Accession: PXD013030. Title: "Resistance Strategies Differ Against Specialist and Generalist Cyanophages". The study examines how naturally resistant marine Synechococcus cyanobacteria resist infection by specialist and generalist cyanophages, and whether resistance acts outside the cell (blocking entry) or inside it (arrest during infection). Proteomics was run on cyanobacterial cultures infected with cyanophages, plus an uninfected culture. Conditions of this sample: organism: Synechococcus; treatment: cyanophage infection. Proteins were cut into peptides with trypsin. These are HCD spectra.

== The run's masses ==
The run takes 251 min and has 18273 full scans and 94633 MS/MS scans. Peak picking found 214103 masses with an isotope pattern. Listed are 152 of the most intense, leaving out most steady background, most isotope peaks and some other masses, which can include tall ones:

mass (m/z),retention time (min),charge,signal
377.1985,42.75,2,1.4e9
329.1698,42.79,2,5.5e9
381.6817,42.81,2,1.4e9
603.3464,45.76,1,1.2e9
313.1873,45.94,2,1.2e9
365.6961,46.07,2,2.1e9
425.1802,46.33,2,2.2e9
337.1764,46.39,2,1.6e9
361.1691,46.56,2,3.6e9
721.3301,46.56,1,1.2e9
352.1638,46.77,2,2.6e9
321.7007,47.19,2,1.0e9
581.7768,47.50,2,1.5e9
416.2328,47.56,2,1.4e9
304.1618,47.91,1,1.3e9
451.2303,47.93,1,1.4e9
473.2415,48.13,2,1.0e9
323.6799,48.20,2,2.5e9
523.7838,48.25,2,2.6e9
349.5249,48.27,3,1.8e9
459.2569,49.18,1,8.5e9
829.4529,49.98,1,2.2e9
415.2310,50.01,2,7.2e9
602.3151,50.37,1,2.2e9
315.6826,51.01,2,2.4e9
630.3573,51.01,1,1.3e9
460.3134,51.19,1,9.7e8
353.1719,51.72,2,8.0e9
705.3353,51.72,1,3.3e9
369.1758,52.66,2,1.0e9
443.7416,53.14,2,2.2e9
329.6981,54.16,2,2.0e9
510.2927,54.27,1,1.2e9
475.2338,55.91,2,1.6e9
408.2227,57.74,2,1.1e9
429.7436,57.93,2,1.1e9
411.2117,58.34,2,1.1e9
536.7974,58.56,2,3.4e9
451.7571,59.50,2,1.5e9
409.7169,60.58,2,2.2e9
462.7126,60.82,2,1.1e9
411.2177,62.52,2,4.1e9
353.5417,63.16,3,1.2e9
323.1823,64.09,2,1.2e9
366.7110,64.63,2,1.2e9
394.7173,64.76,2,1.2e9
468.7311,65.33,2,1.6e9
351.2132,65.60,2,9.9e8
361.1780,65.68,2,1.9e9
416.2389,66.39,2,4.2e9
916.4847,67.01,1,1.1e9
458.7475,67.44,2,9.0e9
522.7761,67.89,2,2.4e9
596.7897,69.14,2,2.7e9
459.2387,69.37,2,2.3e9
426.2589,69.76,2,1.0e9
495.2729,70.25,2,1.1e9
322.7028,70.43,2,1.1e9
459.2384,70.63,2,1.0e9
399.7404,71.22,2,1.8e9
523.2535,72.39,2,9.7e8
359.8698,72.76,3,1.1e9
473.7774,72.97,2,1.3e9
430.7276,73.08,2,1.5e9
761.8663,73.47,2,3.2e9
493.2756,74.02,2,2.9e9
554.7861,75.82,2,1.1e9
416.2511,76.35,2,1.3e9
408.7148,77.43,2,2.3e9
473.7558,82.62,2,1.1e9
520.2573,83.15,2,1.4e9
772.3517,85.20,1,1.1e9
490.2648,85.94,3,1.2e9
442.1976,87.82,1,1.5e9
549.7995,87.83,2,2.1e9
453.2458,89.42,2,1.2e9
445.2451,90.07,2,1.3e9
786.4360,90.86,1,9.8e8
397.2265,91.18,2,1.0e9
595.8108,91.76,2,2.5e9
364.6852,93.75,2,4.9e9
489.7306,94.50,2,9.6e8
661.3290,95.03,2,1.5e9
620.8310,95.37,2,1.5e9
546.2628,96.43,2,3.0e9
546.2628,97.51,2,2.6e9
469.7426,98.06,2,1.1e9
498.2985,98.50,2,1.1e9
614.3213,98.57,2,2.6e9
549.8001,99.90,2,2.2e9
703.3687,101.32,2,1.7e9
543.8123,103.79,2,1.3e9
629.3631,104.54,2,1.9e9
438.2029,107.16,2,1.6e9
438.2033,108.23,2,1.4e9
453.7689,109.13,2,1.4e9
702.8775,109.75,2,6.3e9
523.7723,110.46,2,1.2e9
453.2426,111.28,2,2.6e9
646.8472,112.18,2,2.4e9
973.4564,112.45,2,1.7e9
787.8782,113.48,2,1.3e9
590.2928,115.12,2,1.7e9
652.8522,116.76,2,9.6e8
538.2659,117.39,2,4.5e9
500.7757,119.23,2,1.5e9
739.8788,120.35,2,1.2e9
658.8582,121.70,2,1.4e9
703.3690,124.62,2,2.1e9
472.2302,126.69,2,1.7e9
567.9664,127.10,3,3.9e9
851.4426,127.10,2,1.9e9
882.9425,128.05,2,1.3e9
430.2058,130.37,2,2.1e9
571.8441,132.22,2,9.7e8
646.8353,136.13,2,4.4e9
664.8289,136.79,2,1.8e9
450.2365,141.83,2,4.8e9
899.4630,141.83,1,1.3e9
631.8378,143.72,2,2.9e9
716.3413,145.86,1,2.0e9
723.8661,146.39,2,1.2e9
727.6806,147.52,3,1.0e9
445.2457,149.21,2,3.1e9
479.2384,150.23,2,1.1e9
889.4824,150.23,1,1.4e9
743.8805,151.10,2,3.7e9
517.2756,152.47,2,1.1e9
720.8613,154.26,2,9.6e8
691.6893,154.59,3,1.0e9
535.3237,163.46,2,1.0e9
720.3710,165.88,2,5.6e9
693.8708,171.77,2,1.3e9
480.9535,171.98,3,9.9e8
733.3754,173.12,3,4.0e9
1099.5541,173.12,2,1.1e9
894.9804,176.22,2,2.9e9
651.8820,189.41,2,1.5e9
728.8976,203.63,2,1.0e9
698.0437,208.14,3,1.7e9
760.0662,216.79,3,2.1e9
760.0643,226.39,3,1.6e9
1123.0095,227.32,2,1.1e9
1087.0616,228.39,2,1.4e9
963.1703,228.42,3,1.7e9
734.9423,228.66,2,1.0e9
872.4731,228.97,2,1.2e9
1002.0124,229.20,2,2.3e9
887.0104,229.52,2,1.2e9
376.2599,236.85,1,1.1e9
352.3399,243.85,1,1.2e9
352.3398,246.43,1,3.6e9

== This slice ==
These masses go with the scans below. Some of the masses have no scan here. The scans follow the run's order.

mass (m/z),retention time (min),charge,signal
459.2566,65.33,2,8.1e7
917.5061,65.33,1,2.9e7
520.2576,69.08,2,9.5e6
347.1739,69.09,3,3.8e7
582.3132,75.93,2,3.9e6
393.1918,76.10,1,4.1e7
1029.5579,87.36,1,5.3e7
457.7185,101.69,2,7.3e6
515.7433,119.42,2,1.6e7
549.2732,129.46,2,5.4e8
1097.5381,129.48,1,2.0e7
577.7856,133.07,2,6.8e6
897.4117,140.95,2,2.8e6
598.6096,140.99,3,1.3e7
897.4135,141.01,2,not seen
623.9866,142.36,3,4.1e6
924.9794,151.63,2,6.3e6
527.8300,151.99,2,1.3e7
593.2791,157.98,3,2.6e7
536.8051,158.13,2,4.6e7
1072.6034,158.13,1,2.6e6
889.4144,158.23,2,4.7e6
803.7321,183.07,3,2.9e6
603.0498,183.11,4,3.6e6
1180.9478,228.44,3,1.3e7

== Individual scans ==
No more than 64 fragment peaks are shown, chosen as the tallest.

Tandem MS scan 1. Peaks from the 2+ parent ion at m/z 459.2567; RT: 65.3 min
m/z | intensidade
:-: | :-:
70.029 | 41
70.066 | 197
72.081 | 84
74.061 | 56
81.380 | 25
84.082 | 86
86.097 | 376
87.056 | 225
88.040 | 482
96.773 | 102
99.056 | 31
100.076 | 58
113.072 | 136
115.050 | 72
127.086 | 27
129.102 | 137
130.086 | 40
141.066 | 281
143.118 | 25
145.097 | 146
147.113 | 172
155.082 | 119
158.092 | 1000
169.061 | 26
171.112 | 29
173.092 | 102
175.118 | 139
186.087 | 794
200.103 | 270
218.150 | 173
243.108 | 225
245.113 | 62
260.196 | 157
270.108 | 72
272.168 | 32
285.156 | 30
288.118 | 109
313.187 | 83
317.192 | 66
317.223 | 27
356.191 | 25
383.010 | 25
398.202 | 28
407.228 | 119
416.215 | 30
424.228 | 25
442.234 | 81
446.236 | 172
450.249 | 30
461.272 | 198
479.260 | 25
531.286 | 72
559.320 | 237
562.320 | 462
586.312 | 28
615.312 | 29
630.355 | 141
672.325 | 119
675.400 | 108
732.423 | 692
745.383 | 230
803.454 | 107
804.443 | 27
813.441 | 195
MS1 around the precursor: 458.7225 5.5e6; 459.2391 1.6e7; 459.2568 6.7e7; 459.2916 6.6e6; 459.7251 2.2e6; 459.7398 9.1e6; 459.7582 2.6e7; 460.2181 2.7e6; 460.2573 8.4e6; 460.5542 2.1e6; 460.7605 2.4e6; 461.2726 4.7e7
Peptide call: NAGLTGSVAK
Confidence: very high, 99%
Annotated peaks: 147.113 y1, 218.150 y2, 461.272 y5, 562.320 y6, 675.400 y7, 732.423 y8, 803.454 y9, 186.087 b2, 243.108 b3, 356.191 b4, 129.102 y1-H2O, 130.086 y1-NH3, 169.061 b2-NH3, 87.056 a1, 158.092 a2, 450.249 prec-H2O++, 143.118 int GL-CO, 171.112 int GL, 72.081 imm V, 74.061 imm T, 84.082 imm K-NH3, 86.097 imm L/I

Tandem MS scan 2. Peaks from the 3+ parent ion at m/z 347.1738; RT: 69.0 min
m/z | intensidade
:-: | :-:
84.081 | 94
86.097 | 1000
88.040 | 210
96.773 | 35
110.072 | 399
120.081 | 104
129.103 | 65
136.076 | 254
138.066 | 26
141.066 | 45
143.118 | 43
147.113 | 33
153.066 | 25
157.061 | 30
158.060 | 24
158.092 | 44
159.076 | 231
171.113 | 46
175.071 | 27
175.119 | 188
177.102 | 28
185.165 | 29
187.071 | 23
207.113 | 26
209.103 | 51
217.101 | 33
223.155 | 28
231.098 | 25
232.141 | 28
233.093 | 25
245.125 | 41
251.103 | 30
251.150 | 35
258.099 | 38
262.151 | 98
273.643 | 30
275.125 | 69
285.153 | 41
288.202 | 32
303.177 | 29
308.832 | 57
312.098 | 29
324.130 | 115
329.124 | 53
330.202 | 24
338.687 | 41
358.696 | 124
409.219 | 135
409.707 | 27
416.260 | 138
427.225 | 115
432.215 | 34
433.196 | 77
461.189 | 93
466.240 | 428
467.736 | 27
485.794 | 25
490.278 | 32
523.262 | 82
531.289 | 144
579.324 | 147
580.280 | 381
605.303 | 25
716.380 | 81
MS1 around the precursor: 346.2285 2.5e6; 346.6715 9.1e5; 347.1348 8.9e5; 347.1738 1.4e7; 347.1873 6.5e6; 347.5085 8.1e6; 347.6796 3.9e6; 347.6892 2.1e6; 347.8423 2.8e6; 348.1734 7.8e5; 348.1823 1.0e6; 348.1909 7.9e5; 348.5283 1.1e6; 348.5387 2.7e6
Peptide call: DAHHLGFSR
Confidence: very high, 99%
Annotated peaks: 175.119 y1, 262.151 y2, 409.219 y3, 466.240 y4, 579.324 y5, 716.380 y6, 358.696 y6++, 427.225 y7++, 285.153 y7+++, 308.832 y8+++, 187.071 b2, 324.130 b3, 461.189 b4, 231.098 b4++, 158.092 y1-NH3, 245.125 y2-NH3, 88.040 a1, 159.076 a2, 433.196 a4, 143.118 int LG-CO, 171.113 int LG, 209.103 int AH, 223.155 int HL-CO, 251.150 int HL, 275.125 int HH, 86.097 imm L/I, 110.072 imm H, 120.081 imm F

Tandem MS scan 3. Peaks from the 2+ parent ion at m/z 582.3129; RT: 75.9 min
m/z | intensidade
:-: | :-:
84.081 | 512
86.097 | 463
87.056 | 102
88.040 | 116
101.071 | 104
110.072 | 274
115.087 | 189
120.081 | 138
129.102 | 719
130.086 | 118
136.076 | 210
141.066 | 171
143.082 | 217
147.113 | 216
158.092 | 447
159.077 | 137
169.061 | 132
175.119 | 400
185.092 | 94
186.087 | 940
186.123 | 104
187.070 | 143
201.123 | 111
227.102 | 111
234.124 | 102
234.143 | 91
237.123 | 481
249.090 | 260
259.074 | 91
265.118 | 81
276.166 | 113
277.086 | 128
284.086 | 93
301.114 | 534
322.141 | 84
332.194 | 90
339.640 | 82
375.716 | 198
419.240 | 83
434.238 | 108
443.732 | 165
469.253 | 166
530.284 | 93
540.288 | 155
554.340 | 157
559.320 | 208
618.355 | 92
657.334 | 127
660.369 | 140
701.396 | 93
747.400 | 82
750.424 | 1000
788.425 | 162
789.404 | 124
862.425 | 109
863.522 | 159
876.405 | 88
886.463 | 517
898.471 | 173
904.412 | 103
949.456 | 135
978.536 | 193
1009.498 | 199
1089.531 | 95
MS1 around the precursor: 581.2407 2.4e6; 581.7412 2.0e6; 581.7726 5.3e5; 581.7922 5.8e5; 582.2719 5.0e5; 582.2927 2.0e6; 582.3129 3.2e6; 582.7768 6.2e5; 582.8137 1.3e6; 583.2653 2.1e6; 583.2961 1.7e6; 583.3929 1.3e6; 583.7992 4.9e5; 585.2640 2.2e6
Peptide call: NADLPLAHGQK
Confidence: very high, 99%
Annotated peaks: 147.113 y1, 332.194 y3, 469.253 y4, 540.288 y5, 750.424 y7, 375.716 y7++, 978.536 y9, 186.087 b2, 301.114 b3, 129.102 y1-H2O, 130.086 y1-NH3, 169.061 b2-NH3, 284.086 b3-NH3, 87.056 a1, 158.092 a2, 419.240 int PLAH, 84.081 imm K-NH3, 86.097 imm L/I, 88.040 imm D, 101.071 imm Q, 110.072 imm H

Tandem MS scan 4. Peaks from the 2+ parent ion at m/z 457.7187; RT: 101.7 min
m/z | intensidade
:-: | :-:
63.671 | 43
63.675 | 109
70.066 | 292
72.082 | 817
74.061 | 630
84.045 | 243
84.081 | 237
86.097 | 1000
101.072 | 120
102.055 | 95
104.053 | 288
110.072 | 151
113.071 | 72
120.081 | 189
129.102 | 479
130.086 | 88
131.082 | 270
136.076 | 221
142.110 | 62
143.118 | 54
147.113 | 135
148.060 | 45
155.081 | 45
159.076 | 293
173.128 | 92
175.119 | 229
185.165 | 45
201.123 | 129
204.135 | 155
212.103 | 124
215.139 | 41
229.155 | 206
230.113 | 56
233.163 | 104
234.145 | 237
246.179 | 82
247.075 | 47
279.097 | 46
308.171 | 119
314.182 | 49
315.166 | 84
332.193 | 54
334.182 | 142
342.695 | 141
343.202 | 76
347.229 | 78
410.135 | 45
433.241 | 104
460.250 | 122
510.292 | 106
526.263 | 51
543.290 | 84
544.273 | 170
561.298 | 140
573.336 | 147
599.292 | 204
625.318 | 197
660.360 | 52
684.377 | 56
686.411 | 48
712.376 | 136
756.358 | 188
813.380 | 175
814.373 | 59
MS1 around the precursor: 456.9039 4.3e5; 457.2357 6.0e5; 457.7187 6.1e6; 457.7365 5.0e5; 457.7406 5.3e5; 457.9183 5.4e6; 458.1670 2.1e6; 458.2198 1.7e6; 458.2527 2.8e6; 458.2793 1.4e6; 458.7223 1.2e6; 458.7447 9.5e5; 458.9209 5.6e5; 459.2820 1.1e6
Peptide call: TGMDYLSK
Confidence: very high, 99%
Annotated peaks: 147.113 y1, 234.145 y2, 347.229 y3, 510.292 y4, 625.318 y5, 756.358 y6, 813.380 y7, 159.076 b2, 129.102 y1-H2O, 130.086 y1-NH3, 74.061 a1, 131.082 a2, 410.135 int MDY, 84.081 imm K-NH3, 86.097 imm L/I, 104.053 imm M, 136.076 imm Y

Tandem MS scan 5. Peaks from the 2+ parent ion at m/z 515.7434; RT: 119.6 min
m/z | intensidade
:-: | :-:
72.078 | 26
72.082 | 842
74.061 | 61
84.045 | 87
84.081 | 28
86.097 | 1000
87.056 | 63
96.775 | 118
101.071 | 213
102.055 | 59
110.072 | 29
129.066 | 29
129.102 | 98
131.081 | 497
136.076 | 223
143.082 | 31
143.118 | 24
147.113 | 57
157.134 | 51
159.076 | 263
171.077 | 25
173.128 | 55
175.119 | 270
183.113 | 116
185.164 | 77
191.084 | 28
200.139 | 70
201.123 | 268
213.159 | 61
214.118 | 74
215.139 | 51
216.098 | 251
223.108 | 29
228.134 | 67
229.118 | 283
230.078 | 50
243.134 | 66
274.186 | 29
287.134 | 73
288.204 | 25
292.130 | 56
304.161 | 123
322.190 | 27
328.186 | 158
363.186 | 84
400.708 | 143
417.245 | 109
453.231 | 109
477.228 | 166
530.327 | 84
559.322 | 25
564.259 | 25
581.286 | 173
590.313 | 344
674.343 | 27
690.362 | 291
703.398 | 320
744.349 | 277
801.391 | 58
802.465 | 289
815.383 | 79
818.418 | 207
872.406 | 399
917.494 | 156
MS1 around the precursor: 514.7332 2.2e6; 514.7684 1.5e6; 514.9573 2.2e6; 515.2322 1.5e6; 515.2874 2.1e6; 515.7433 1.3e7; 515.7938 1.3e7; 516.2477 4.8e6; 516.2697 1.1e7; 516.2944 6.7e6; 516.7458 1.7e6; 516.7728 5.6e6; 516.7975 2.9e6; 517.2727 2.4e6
Peptide call: SAGAYQMFR
Confidence: very high, 99%
Annotated peaks: 175.119 y1, 322.190 y2, 453.231 y3, 581.286 y4, 744.349 y5, 815.383 y6, 872.406 y7, 159.076 b2, 216.098 b3, 287.134 b4, 564.259 y4-NH3, 131.081 a2, 292.130 int GAY, 84.045 imm Q-NH3, 101.071 imm Q, 136.076 imm Y

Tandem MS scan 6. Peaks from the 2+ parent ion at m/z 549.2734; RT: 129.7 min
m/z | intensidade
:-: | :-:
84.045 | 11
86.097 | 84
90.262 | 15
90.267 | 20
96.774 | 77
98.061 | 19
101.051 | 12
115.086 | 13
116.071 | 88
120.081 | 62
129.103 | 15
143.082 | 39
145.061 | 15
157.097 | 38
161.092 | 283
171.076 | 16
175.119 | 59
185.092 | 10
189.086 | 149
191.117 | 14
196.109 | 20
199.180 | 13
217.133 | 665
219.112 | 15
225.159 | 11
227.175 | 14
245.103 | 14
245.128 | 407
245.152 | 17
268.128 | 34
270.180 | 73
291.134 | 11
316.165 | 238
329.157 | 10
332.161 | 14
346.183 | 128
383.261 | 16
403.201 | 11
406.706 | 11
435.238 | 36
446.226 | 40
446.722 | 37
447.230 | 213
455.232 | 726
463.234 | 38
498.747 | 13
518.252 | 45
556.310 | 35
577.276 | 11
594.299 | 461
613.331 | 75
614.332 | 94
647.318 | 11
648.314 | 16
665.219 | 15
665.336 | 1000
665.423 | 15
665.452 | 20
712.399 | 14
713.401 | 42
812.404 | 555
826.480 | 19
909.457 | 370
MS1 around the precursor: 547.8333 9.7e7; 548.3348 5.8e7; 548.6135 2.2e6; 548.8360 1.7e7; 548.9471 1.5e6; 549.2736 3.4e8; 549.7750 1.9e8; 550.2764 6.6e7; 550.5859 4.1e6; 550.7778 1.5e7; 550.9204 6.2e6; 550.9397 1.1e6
Peptide call: TSPFAFTGNR
Confidence: very high, 99%
Annotated peaks: 175.119 y1, 346.183 y3, 447.230 y4, 594.299 y5, 665.336 y6, 812.404 y7, 406.706 y7++, 909.457 y8, 455.232 y8++, 498.747 y9++, 189.086 b2, 329.157 y3-NH3, 577.276 y5-NH3, 648.314 y6-NH3, 446.226 y8-H2O++, 446.722 y8-NH3++, 171.076 b2-H2O, 268.128 b3-H2O, 161.092 a2, 185.092 int SP, 191.117 int FA-CO, 217.133 int PF-CO, 219.112 int FA, 245.128 int PF, 316.165 int PFA, 332.161 int SPF, 463.234 int PFAF, 120.081 imm F
Likely co-fragmented peptide: GVLLVGPPGTGK/2 at m/z 547.83, with 157.097 b2, 270.180 b3, 556.310 y6, 613.331 y7, 712.399 y8

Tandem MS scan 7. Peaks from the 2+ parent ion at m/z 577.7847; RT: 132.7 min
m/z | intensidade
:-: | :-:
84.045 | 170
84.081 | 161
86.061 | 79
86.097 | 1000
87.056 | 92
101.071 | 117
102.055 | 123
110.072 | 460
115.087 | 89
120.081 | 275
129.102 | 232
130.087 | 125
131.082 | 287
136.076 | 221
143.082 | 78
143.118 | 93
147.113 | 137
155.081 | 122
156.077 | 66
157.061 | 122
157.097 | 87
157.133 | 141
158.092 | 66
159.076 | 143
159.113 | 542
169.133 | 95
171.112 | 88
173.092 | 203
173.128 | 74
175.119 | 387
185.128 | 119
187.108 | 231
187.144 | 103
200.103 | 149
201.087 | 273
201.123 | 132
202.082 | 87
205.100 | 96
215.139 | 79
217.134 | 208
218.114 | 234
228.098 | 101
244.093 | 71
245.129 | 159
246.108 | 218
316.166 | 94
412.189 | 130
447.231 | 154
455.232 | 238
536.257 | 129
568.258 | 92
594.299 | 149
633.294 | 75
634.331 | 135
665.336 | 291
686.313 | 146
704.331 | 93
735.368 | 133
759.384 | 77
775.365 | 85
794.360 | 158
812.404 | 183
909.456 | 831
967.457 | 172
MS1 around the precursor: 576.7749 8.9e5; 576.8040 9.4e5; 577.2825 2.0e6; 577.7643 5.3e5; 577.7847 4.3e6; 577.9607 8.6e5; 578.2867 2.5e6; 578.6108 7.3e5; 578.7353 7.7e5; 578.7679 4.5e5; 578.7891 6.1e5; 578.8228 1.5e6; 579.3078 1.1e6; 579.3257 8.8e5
Against scan 6, the neutral mass is about 57.02 Da heavier. The peaks in common include that scan's y1, y4, y5, y6, y7, y8 and y8++. Shifted by that mass: scan 6's b2 to 246.108.
Peptide call: (cam)-TSPFAFTGNR
Confidence: high, 85%
Also possible: another sequence or form (very low, 15%)
Annotated peaks: 175.119 y1, 447.231 y4, 594.299 y5, 665.336 y6, 812.404 y7, 909.456 y8, 455.232 y8++, 159.076 b1, 246.108 b2, 158.092 y1-NH3, 228.098 b2-H2O, 131.082 a1, 218.114 a2, 316.166 int PFA, 87.056 imm N, 120.081 imm F

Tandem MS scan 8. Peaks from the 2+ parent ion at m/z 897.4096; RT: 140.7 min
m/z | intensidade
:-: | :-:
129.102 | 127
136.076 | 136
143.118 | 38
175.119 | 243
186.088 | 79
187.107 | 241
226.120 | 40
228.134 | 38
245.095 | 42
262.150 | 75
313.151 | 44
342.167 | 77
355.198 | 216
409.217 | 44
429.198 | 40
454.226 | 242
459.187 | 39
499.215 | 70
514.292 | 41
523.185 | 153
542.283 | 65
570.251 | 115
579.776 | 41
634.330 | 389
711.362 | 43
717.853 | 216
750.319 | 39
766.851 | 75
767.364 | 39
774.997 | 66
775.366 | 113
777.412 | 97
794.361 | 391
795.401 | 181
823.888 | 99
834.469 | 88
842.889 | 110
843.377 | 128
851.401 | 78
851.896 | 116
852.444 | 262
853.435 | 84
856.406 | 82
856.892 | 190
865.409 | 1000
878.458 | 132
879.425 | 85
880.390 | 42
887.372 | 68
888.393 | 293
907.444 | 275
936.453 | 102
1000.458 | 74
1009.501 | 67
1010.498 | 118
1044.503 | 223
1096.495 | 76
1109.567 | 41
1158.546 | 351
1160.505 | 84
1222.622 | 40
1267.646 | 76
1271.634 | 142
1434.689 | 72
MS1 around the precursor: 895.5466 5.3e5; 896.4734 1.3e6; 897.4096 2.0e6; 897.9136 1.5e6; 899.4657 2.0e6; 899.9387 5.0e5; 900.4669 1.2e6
Peptide call: M(ox)PDYINHIC(cam)PQFSR
Confidence: very high, 99%
Annotated peaks: 175.119 y1, 262.150 y2, 409.217 y3, 634.330 y5, 794.361 y6, 907.444 y7, 454.226 y7++, 1044.503 y8, 1158.546 y9, 579.776 y9++, 1271.634 y10, 1434.689 y11, 717.853 y11++, 775.366 y12++, 823.888 y13++, 245.095 b2, 523.185 b4, 750.319 b6, 887.372 b7, 1000.458 b8, 459.187 b4-CH4SO, 936.453 b8-CH4SO, 1096.495 b9-CH4SO, 865.409 prec-CH4SO++, 888.393 prec-H2O++, 226.120 int PQ, 228.134 int IN, 136.076 imm Y

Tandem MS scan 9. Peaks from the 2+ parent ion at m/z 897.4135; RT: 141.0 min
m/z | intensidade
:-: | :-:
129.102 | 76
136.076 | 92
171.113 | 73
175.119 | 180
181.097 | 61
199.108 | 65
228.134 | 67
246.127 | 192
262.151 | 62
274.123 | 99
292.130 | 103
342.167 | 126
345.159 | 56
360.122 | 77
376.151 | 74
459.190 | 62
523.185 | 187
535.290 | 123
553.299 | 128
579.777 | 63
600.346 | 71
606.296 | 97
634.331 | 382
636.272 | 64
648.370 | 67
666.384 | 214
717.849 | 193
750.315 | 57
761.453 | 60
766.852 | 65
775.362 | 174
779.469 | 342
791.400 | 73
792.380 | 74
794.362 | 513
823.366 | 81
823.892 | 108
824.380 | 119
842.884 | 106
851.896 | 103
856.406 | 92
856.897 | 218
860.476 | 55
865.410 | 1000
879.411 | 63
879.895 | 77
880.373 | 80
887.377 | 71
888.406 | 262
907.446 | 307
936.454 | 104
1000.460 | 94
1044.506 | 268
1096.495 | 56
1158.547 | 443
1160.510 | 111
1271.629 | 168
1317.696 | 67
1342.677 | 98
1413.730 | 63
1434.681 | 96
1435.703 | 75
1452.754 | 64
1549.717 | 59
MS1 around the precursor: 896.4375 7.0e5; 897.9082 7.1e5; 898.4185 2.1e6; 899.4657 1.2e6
The same precursor as scan 8 and at about the same time. Shared peaks include scan 8's y8, y9, y9++, y10, y11, y11++, y12++ and y13++.
Peptide call: M(ox)PDYINHIC(cam)PQFSR
Confidence: very high, 99%
Annotated peaks: 175.119 y1, 262.151 y2, 634.331 y5, 794.362 y6, 907.446 y7, 1044.506 y8, 1158.547 y9, 579.777 y9++, 1271.629 y10, 1434.681 y11, 717.849 y11++, 1549.717 y12, 775.362 y12++, 823.892 y13++, 360.122 b3, 523.185 b4, 636.272 b5, 750.315 b6, 887.377 b7, 1000.460 b8, 766.852 y12-NH3++, 181.097 b2-CH4SO, 459.190 b4-CH4SO, 936.454 b8-CH4SO, 1096.495 b9-CH4SO, 865.410 prec-CH4SO++, 888.406 prec-H2O++, 228.134 int IN, 246.127 int IC(cam)-CO, 274.123 int IC(cam), 376.151 int PDY, 136.076 imm Y

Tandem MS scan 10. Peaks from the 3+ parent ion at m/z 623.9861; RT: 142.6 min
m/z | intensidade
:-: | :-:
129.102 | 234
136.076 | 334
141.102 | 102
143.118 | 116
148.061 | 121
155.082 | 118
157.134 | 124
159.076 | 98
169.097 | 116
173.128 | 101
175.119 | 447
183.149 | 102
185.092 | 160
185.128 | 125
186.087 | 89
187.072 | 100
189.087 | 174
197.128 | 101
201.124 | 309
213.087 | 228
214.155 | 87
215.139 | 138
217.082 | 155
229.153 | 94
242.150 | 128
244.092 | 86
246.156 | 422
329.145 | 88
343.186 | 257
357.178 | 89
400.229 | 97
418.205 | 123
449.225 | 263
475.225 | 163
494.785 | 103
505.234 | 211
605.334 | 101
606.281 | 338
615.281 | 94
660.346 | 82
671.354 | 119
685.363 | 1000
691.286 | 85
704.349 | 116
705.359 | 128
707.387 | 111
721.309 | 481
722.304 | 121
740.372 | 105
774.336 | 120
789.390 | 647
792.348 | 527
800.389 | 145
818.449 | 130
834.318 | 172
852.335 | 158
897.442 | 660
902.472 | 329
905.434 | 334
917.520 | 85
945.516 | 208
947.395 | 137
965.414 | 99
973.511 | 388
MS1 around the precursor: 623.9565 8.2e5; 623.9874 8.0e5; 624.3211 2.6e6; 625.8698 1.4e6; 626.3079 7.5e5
Peptide call: FREVAGELAPDPLNADR
Confidence: very high, 99%
Annotated peaks: 175.119 y1, 475.225 y4, 685.363 y6, 343.186 y6++, 800.389 y7, 897.442 y8, 449.225 y8++, 660.346 b6, 789.390 b7, 902.472 b8, 973.511 b9, 945.516 a9, 357.178 int EVAG

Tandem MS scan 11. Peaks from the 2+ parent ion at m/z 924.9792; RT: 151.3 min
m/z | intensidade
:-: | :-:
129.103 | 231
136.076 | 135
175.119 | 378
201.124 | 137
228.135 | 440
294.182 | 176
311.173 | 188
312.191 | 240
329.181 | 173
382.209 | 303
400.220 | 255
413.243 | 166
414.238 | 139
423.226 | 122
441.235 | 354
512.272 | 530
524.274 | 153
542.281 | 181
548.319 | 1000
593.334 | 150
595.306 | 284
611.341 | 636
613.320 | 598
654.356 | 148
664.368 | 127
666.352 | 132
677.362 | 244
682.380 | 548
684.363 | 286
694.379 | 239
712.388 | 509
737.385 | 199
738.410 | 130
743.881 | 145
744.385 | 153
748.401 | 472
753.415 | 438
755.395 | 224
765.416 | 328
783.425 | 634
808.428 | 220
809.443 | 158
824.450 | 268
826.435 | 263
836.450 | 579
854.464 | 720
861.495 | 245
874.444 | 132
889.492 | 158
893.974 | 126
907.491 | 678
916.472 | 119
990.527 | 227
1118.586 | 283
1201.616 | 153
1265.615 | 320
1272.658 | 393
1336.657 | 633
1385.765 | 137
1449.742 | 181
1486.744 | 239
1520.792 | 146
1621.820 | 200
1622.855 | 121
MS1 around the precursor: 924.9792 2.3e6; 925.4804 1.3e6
Peptide call: VQTAIAM(ox)QE(me)VAEPYIR
Confidence: moderate, 75%
Also possible: another sequence or form (very low, 25%)
Annotated peaks: 175.119 y1, 548.319 y4, 677.362 y5, 748.401 y6, 990.527 y8, 1118.586 y9, 1265.615 y10, 1336.657 y11, 1449.742 y12, 1520.792 y13, 1621.820 y14, 228.135 b2, 329.181 b3, 400.220 b4, 1201.616 y10-CH4SO, 1272.658 y11-CH4SO, 311.173 b3-H2O, 382.209 b4-H2O, 916.472 prec-NH3++, 414.238 int QTAI, 136.076 imm Y

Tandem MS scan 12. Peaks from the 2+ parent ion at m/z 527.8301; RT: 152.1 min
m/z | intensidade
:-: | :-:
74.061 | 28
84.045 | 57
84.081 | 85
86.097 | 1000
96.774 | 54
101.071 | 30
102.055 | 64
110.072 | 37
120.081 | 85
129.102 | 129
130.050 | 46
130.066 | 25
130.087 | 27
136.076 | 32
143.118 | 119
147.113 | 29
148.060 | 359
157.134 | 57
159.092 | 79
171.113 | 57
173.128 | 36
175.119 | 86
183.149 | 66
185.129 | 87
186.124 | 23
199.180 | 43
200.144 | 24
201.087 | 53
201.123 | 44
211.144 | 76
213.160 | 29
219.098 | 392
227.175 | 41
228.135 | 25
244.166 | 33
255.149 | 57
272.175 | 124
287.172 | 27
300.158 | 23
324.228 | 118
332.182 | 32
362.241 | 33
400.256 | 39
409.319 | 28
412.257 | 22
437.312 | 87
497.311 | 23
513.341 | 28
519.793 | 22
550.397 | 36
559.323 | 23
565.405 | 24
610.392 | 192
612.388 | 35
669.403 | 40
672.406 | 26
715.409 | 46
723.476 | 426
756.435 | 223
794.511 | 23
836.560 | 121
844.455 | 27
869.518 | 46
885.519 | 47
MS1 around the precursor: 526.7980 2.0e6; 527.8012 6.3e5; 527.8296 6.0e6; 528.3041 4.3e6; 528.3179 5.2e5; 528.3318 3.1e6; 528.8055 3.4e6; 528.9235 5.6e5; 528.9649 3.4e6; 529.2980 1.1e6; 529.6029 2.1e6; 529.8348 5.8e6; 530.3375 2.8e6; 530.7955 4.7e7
Peptide call: TGKPLLIIAE
Confidence: very high, 99%
Annotated peaks: 148.060 y1, 219.098 y2, 332.182 y3, 287.172 b3, 497.311 b5, 610.392 b6, 723.476 b7, 362.241 b7++, 836.560 b8, 130.050 y1-H2O, 201.087 y2-H2O, 74.061 a1, 157.134 int IA-CO, 183.149 int PL-CO, 185.129 int IA, 186.124 int GK, 199.180 int LL-CO, 211.144 int PL, 227.175 int LL, 324.228 int PLL, 437.312 int PLLI, 550.397 int PLLII, 84.045 imm E-H2O, 84.081 imm K-NH3, 86.097 imm L/I, 102.055 imm E

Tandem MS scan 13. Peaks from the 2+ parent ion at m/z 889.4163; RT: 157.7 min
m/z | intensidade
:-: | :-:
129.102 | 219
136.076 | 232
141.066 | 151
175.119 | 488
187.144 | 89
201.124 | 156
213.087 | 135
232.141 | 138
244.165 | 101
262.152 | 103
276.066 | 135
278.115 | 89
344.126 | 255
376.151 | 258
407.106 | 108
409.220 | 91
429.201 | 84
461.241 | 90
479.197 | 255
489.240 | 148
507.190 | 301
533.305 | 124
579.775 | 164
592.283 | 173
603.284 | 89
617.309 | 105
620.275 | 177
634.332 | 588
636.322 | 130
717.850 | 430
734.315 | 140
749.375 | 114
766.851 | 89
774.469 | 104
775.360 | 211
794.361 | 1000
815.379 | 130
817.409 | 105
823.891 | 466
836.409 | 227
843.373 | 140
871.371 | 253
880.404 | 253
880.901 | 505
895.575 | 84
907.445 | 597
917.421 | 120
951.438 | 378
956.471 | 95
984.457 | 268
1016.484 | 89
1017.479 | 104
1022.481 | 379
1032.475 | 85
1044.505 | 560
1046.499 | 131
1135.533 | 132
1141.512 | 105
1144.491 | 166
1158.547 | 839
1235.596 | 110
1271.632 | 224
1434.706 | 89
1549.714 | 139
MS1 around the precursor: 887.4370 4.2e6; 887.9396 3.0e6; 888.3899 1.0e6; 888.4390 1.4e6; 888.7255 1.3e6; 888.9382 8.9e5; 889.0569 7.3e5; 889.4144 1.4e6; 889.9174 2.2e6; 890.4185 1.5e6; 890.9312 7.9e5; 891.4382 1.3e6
Against scan 8, the neutral mass is about 15.99 Da lighter. Recurring here: that scan's y8, y9, y9++, y10, y11, y11++, y12++ and y13++. Shifted by that mass: that scan's b4 to 507.190, b7 to 871.371, b8 to 984.457.
Peptide call: MPDYINHIC(cam)PQFSR
Confidence: very high, 99%
Annotated peaks: 175.119 y1, 262.152 y2, 409.220 y3, 634.332 y5, 794.361 y6, 907.445 y7, 1044.505 y8, 1158.547 y9, 579.775 y9++, 1271.632 y10, 636.322 y10++, 1434.706 y11, 717.850 y11++, 1549.714 y12, 775.360 y12++, 823.891 y13++, 344.126 b3, 507.190 b4, 620.275 b5, 734.315 b6, 871.371 b7, 984.457 b8, 1144.491 b9, 617.309 y5-NH3, 1141.512 y9-NH3, 766.851 y12-NH3++, 815.379 y13-NH3++, 479.197 a4, 592.283 a5, 956.471 a8, 880.404 prec-H2O++, 880.901 prec-NH3++, 213.087 int PD, 376.151 int PDY, 136.076 imm Y

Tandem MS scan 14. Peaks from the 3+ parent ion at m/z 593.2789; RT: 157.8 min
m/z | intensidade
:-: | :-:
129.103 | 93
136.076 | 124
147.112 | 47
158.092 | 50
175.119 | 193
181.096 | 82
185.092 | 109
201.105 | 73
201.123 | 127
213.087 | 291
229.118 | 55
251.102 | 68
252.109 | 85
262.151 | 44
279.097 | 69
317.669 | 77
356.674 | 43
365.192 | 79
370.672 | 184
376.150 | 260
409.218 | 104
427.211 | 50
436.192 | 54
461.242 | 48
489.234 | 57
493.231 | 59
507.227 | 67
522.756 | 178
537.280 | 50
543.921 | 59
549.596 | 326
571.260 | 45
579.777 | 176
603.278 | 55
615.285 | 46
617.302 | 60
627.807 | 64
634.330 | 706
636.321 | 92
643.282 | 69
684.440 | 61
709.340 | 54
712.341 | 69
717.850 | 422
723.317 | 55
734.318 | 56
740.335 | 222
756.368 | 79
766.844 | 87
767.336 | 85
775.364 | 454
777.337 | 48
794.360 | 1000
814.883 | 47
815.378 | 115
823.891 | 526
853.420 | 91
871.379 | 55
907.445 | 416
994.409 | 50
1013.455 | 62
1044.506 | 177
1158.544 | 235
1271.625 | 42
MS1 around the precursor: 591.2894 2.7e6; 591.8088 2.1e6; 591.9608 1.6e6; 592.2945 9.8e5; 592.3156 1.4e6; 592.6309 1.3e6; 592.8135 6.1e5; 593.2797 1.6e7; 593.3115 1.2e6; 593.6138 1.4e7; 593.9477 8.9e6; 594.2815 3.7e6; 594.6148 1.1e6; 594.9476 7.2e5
Same neutral mass as scan 13, in a different charge state and at about the same time. Recurring here: scan 13's y8, y9, y9++, y10, y10++, y11++, y12++ and y13++.
Peptide call: MPDYINHIC(cam)PQFSR
Confidence: very high, 99%
Annotated peaks: 175.119 y1, 262.151 y2, 409.218 y3, 537.280 y4, 634.330 y5, 317.669 y5++, 794.360 y6, 907.445 y7, 1044.506 y8, 522.756 y8++, 1158.544 y9, 579.777 y9++, 1271.625 y10, 636.321 y10++, 717.850 y11++, 775.364 y12++, 823.891 y13++, 549.596 y13+++, 734.318 b6, 871.379 b7, 436.192 b7++, 158.092 y1-NH3, 617.302 y5-NH3, 777.337 y6-NH3, 571.260 y9-NH3++, 627.807 y10-NH3++, 709.340 y11-NH3++, 766.844 y12-NH3++, 814.883 y13-H2O++, 815.378 y13-NH3++, 201.105 a2, 185.092 int PD-CO, 213.087 int PD, 251.102 int DY-CO, 252.109 int NH, 279.097 int DY, 365.192 int INH, 376.150 int PDY, 489.234 int PDYI, 603.278 int PDYIN, 740.335 int PDYINH, 136.076 imm Y

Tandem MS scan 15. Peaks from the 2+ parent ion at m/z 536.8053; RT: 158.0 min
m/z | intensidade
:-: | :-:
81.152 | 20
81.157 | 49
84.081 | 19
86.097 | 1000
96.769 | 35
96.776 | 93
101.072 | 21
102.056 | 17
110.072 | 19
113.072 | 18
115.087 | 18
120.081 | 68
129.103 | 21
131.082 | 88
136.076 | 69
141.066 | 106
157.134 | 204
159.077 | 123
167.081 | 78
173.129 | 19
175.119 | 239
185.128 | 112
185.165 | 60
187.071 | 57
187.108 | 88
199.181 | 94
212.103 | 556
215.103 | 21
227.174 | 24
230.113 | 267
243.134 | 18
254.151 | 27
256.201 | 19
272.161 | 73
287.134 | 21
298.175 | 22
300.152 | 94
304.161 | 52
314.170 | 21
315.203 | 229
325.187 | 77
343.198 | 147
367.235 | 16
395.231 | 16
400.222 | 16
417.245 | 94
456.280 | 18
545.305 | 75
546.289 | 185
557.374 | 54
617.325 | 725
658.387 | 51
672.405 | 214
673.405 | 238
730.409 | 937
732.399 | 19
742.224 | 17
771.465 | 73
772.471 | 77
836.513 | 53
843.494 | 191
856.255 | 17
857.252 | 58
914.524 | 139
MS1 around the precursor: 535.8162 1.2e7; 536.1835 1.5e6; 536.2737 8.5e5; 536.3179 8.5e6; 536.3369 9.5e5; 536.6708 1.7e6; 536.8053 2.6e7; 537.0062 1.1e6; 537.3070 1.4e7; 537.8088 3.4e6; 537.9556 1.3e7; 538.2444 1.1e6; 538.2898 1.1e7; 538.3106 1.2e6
Peptide call: ASALLEALER
Confidence: high, 95%
Annotated peaks: 175.119 y1, 304.161 y2, 417.245 y3, 617.325 y5, 730.409 y6, 843.494 y7, 914.524 y8, 159.077 b2, 230.113 b3, 343.198 b4, 456.280 b5, 287.134 y2-NH3, 400.222 y3-NH3, 141.066 b2-H2O, 212.103 b3-H2O, 325.187 b4-H2O, 131.082 a2, 315.203 a4, 157.134 int AL-CO, 185.128 int AL, 199.181 int LL-CO, 227.174 int LL, 243.134 int LE, 254.151 int SAL-H2O, 272.161 int SAL, 314.170 int LEA, 86.097 imm L/I, 102.056 imm E

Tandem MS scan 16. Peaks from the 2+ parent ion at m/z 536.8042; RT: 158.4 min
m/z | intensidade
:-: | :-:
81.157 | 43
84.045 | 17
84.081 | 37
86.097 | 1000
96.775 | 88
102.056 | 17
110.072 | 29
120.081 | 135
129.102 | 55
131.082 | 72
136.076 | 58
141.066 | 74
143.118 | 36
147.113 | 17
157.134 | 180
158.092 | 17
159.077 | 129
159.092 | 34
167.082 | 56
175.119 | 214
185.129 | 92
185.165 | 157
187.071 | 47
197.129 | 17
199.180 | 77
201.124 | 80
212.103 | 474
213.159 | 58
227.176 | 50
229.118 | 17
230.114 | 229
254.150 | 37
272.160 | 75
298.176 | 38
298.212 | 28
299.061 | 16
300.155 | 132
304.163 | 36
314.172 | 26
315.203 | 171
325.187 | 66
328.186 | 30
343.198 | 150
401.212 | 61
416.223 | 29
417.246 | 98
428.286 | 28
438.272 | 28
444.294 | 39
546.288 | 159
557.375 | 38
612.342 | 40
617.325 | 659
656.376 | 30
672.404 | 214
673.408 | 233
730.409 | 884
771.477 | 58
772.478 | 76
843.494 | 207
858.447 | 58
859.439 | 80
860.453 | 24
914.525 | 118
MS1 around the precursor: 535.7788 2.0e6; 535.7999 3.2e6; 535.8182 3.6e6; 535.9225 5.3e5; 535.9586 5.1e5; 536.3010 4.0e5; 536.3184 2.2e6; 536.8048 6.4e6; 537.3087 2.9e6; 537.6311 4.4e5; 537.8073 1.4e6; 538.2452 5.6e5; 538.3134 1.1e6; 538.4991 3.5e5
The same precursor as scan 15 and at about the same time. The peaks in common include that scan's b4, y1, y2, y3, y5, y6, y7 and y8.
Peptide call: ASALLEALER
Confidence: high, 95%
Annotated peaks: 175.119 y1, 304.163 y2, 417.246 y3, 617.325 y5, 730.409 y6, 843.494 y7, 914.525 y8, 159.077 b2, 230.114 b3, 343.198 b4, 158.092 y1-NH3, 141.066 b2-H2O, 212.103 b3-H2O, 325.187 b4-H2O, 438.272 b5-H2O, 131.082 a2, 315.203 a4, 157.134 int AL-CO, 185.129 int AL, 199.180 int LL-CO, 227.176 int LL, 254.150 int SAL-H2O, 272.160 int SAL, 298.212 int ALL, 314.172 int LEA, 84.045 imm E-H2O, 86.097 imm L/I, 102.056 imm E

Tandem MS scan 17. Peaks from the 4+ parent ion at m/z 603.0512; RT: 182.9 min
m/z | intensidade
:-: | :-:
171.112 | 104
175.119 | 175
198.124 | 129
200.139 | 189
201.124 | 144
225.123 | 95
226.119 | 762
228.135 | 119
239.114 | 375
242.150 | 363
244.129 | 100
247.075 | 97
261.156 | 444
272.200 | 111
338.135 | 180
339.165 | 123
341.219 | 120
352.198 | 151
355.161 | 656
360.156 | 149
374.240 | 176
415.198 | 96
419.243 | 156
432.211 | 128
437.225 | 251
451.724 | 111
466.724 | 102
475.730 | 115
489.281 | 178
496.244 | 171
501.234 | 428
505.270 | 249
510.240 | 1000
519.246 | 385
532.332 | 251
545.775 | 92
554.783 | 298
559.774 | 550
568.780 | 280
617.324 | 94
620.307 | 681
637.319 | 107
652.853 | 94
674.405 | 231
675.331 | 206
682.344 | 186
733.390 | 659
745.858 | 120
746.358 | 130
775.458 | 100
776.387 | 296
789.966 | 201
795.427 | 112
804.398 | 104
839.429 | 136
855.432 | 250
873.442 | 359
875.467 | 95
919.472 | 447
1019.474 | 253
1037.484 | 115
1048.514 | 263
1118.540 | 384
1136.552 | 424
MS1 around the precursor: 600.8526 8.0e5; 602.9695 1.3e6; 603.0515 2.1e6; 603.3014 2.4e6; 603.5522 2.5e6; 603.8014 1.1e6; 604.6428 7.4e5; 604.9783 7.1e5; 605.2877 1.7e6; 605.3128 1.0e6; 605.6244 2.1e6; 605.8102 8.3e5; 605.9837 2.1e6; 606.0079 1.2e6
Peptide call: THLVMHGSSSVPQEWLDMINK
Confidence: very high, 99%
Annotated peaks: 261.156 y2, 374.240 y3, 620.307 y5, 733.390 y6, 919.472 y7, 1048.514 y8, 637.319 y10++, 239.114 b2, 352.198 b3, 776.387 b7, 432.211 b8++, 475.730 b9++, 1037.484 b10, 519.246 b10++, 1136.552 b11, 568.780 b11++, 745.858 b14++, 244.129 y2-NH3, 451.724 y7-NH3++, 466.724 b9-H2O++, 1019.474 b10-H2O, 510.240 b10-H2O++, 1118.540 b11-H2O, 559.774 b11-H2O++, 198.124 int PQ-CO, 200.139 int IN-CO, 226.119 int PQ, 228.135 int IN, 247.075 int DM, 355.161 int PQE, 415.198 int WLD, 746.358 b14++ iso1

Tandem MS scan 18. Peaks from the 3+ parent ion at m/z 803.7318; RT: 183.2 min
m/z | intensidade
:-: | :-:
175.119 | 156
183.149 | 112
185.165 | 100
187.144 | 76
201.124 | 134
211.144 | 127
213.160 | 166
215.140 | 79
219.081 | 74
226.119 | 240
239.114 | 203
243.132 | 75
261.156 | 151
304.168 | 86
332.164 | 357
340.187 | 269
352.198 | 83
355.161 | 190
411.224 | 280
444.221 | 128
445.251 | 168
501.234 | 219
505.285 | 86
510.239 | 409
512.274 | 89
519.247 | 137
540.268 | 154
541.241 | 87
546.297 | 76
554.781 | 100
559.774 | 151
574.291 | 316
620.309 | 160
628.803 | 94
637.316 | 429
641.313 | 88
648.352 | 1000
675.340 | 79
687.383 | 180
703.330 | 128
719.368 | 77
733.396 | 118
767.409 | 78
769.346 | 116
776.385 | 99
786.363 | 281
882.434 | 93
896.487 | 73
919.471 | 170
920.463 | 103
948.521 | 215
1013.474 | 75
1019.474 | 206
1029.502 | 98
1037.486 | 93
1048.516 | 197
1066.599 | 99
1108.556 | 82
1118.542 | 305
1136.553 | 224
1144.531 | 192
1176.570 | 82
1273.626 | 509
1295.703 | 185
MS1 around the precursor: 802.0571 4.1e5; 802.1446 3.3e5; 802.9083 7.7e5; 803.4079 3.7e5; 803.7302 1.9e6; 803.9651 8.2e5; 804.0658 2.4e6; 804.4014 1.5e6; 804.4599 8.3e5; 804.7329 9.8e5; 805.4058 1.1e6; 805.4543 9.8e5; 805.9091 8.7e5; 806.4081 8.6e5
The same neutral mass as scan 17, in a different charge state and at about the same time. The peaks in common include scan 17's b10++, b11, y2, y5, y6, y7, y8 and y10++.
Peptide call: THLVMHGSSSVPQEWLDMINK
Confidence: very high, 99%
Annotated peaks: 261.156 y2, 505.285 y4, 620.309 y5, 733.396 y6, 919.471 y7, 1048.516 y8, 1176.570 y9, 1273.626 y10, 637.316 y10++, 1029.502 y18++, 239.114 b2, 352.198 b3, 719.368 b6, 776.385 b7, 1037.486 b10, 519.247 b10++, 1136.553 b11, 628.803 y10-NH3++, 1019.474 b10-H2O, 510.239 b10-H2O++, 1118.542 b11-H2O, 559.774 b11-H2O++, 1108.556 a11, 355.161 int PQE, 541.241 int PQEW

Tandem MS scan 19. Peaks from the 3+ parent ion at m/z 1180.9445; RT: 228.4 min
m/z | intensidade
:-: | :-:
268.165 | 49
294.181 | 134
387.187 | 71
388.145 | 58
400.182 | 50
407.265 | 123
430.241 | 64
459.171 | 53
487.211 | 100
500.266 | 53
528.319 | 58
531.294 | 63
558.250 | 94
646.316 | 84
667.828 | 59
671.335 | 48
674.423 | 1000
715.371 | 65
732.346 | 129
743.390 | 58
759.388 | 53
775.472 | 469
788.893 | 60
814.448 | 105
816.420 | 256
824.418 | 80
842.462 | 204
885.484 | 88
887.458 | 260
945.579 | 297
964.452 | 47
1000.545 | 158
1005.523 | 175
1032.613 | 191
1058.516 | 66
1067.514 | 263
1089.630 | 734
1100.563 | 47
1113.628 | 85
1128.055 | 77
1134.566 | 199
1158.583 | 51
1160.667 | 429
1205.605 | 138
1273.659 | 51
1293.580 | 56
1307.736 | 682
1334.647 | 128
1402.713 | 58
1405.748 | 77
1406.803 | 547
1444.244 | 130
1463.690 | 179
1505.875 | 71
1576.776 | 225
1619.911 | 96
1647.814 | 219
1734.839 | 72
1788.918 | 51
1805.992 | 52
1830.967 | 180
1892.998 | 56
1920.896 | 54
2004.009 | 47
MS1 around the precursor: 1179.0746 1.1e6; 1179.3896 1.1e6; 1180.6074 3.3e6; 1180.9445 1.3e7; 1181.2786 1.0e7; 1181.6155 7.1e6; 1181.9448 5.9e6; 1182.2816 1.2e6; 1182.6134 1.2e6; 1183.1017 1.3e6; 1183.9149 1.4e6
Peptide call: unidentified

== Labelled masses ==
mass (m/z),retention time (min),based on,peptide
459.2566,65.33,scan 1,NAGLTGSVAK
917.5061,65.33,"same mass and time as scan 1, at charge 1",NAGLTGSVAK
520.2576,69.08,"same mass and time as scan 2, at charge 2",DAHHLGFSR
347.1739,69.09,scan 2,DAHHLGFSR
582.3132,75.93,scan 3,NADLPLAHGQK
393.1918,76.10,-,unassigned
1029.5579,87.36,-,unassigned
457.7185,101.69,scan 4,TGMDYLSK
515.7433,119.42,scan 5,SAGAYQMFR
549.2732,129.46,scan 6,TSPFAFTGNR
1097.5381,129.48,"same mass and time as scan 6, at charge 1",TSPFAFTGNR
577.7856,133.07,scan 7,(cam)-TSPFAFTGNR
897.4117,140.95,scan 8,M(ox)PDYINHIC(cam)PQFSR
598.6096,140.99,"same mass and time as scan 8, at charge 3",M(ox)PDYINHIC(cam)PQFSR
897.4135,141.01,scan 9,M(ox)PDYINHIC(cam)PQFSR
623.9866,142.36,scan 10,FREVAGELAPDPLNADR
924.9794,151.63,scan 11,VQTAIAM(ox)QE(me)VAEPYIR (uncertain)
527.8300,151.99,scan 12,TGKPLLIIAE
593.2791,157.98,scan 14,MPDYINHIC(cam)PQFSR
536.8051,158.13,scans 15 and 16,ASALLEALER
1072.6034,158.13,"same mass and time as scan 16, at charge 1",ASALLEALER
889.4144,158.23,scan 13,MPDYINHIC(cam)PQFSR
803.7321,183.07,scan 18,THLVMHGSSSVPQEWLDMINK
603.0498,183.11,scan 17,THLVMHGSSSVPQEWLDMINK
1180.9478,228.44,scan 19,unassigned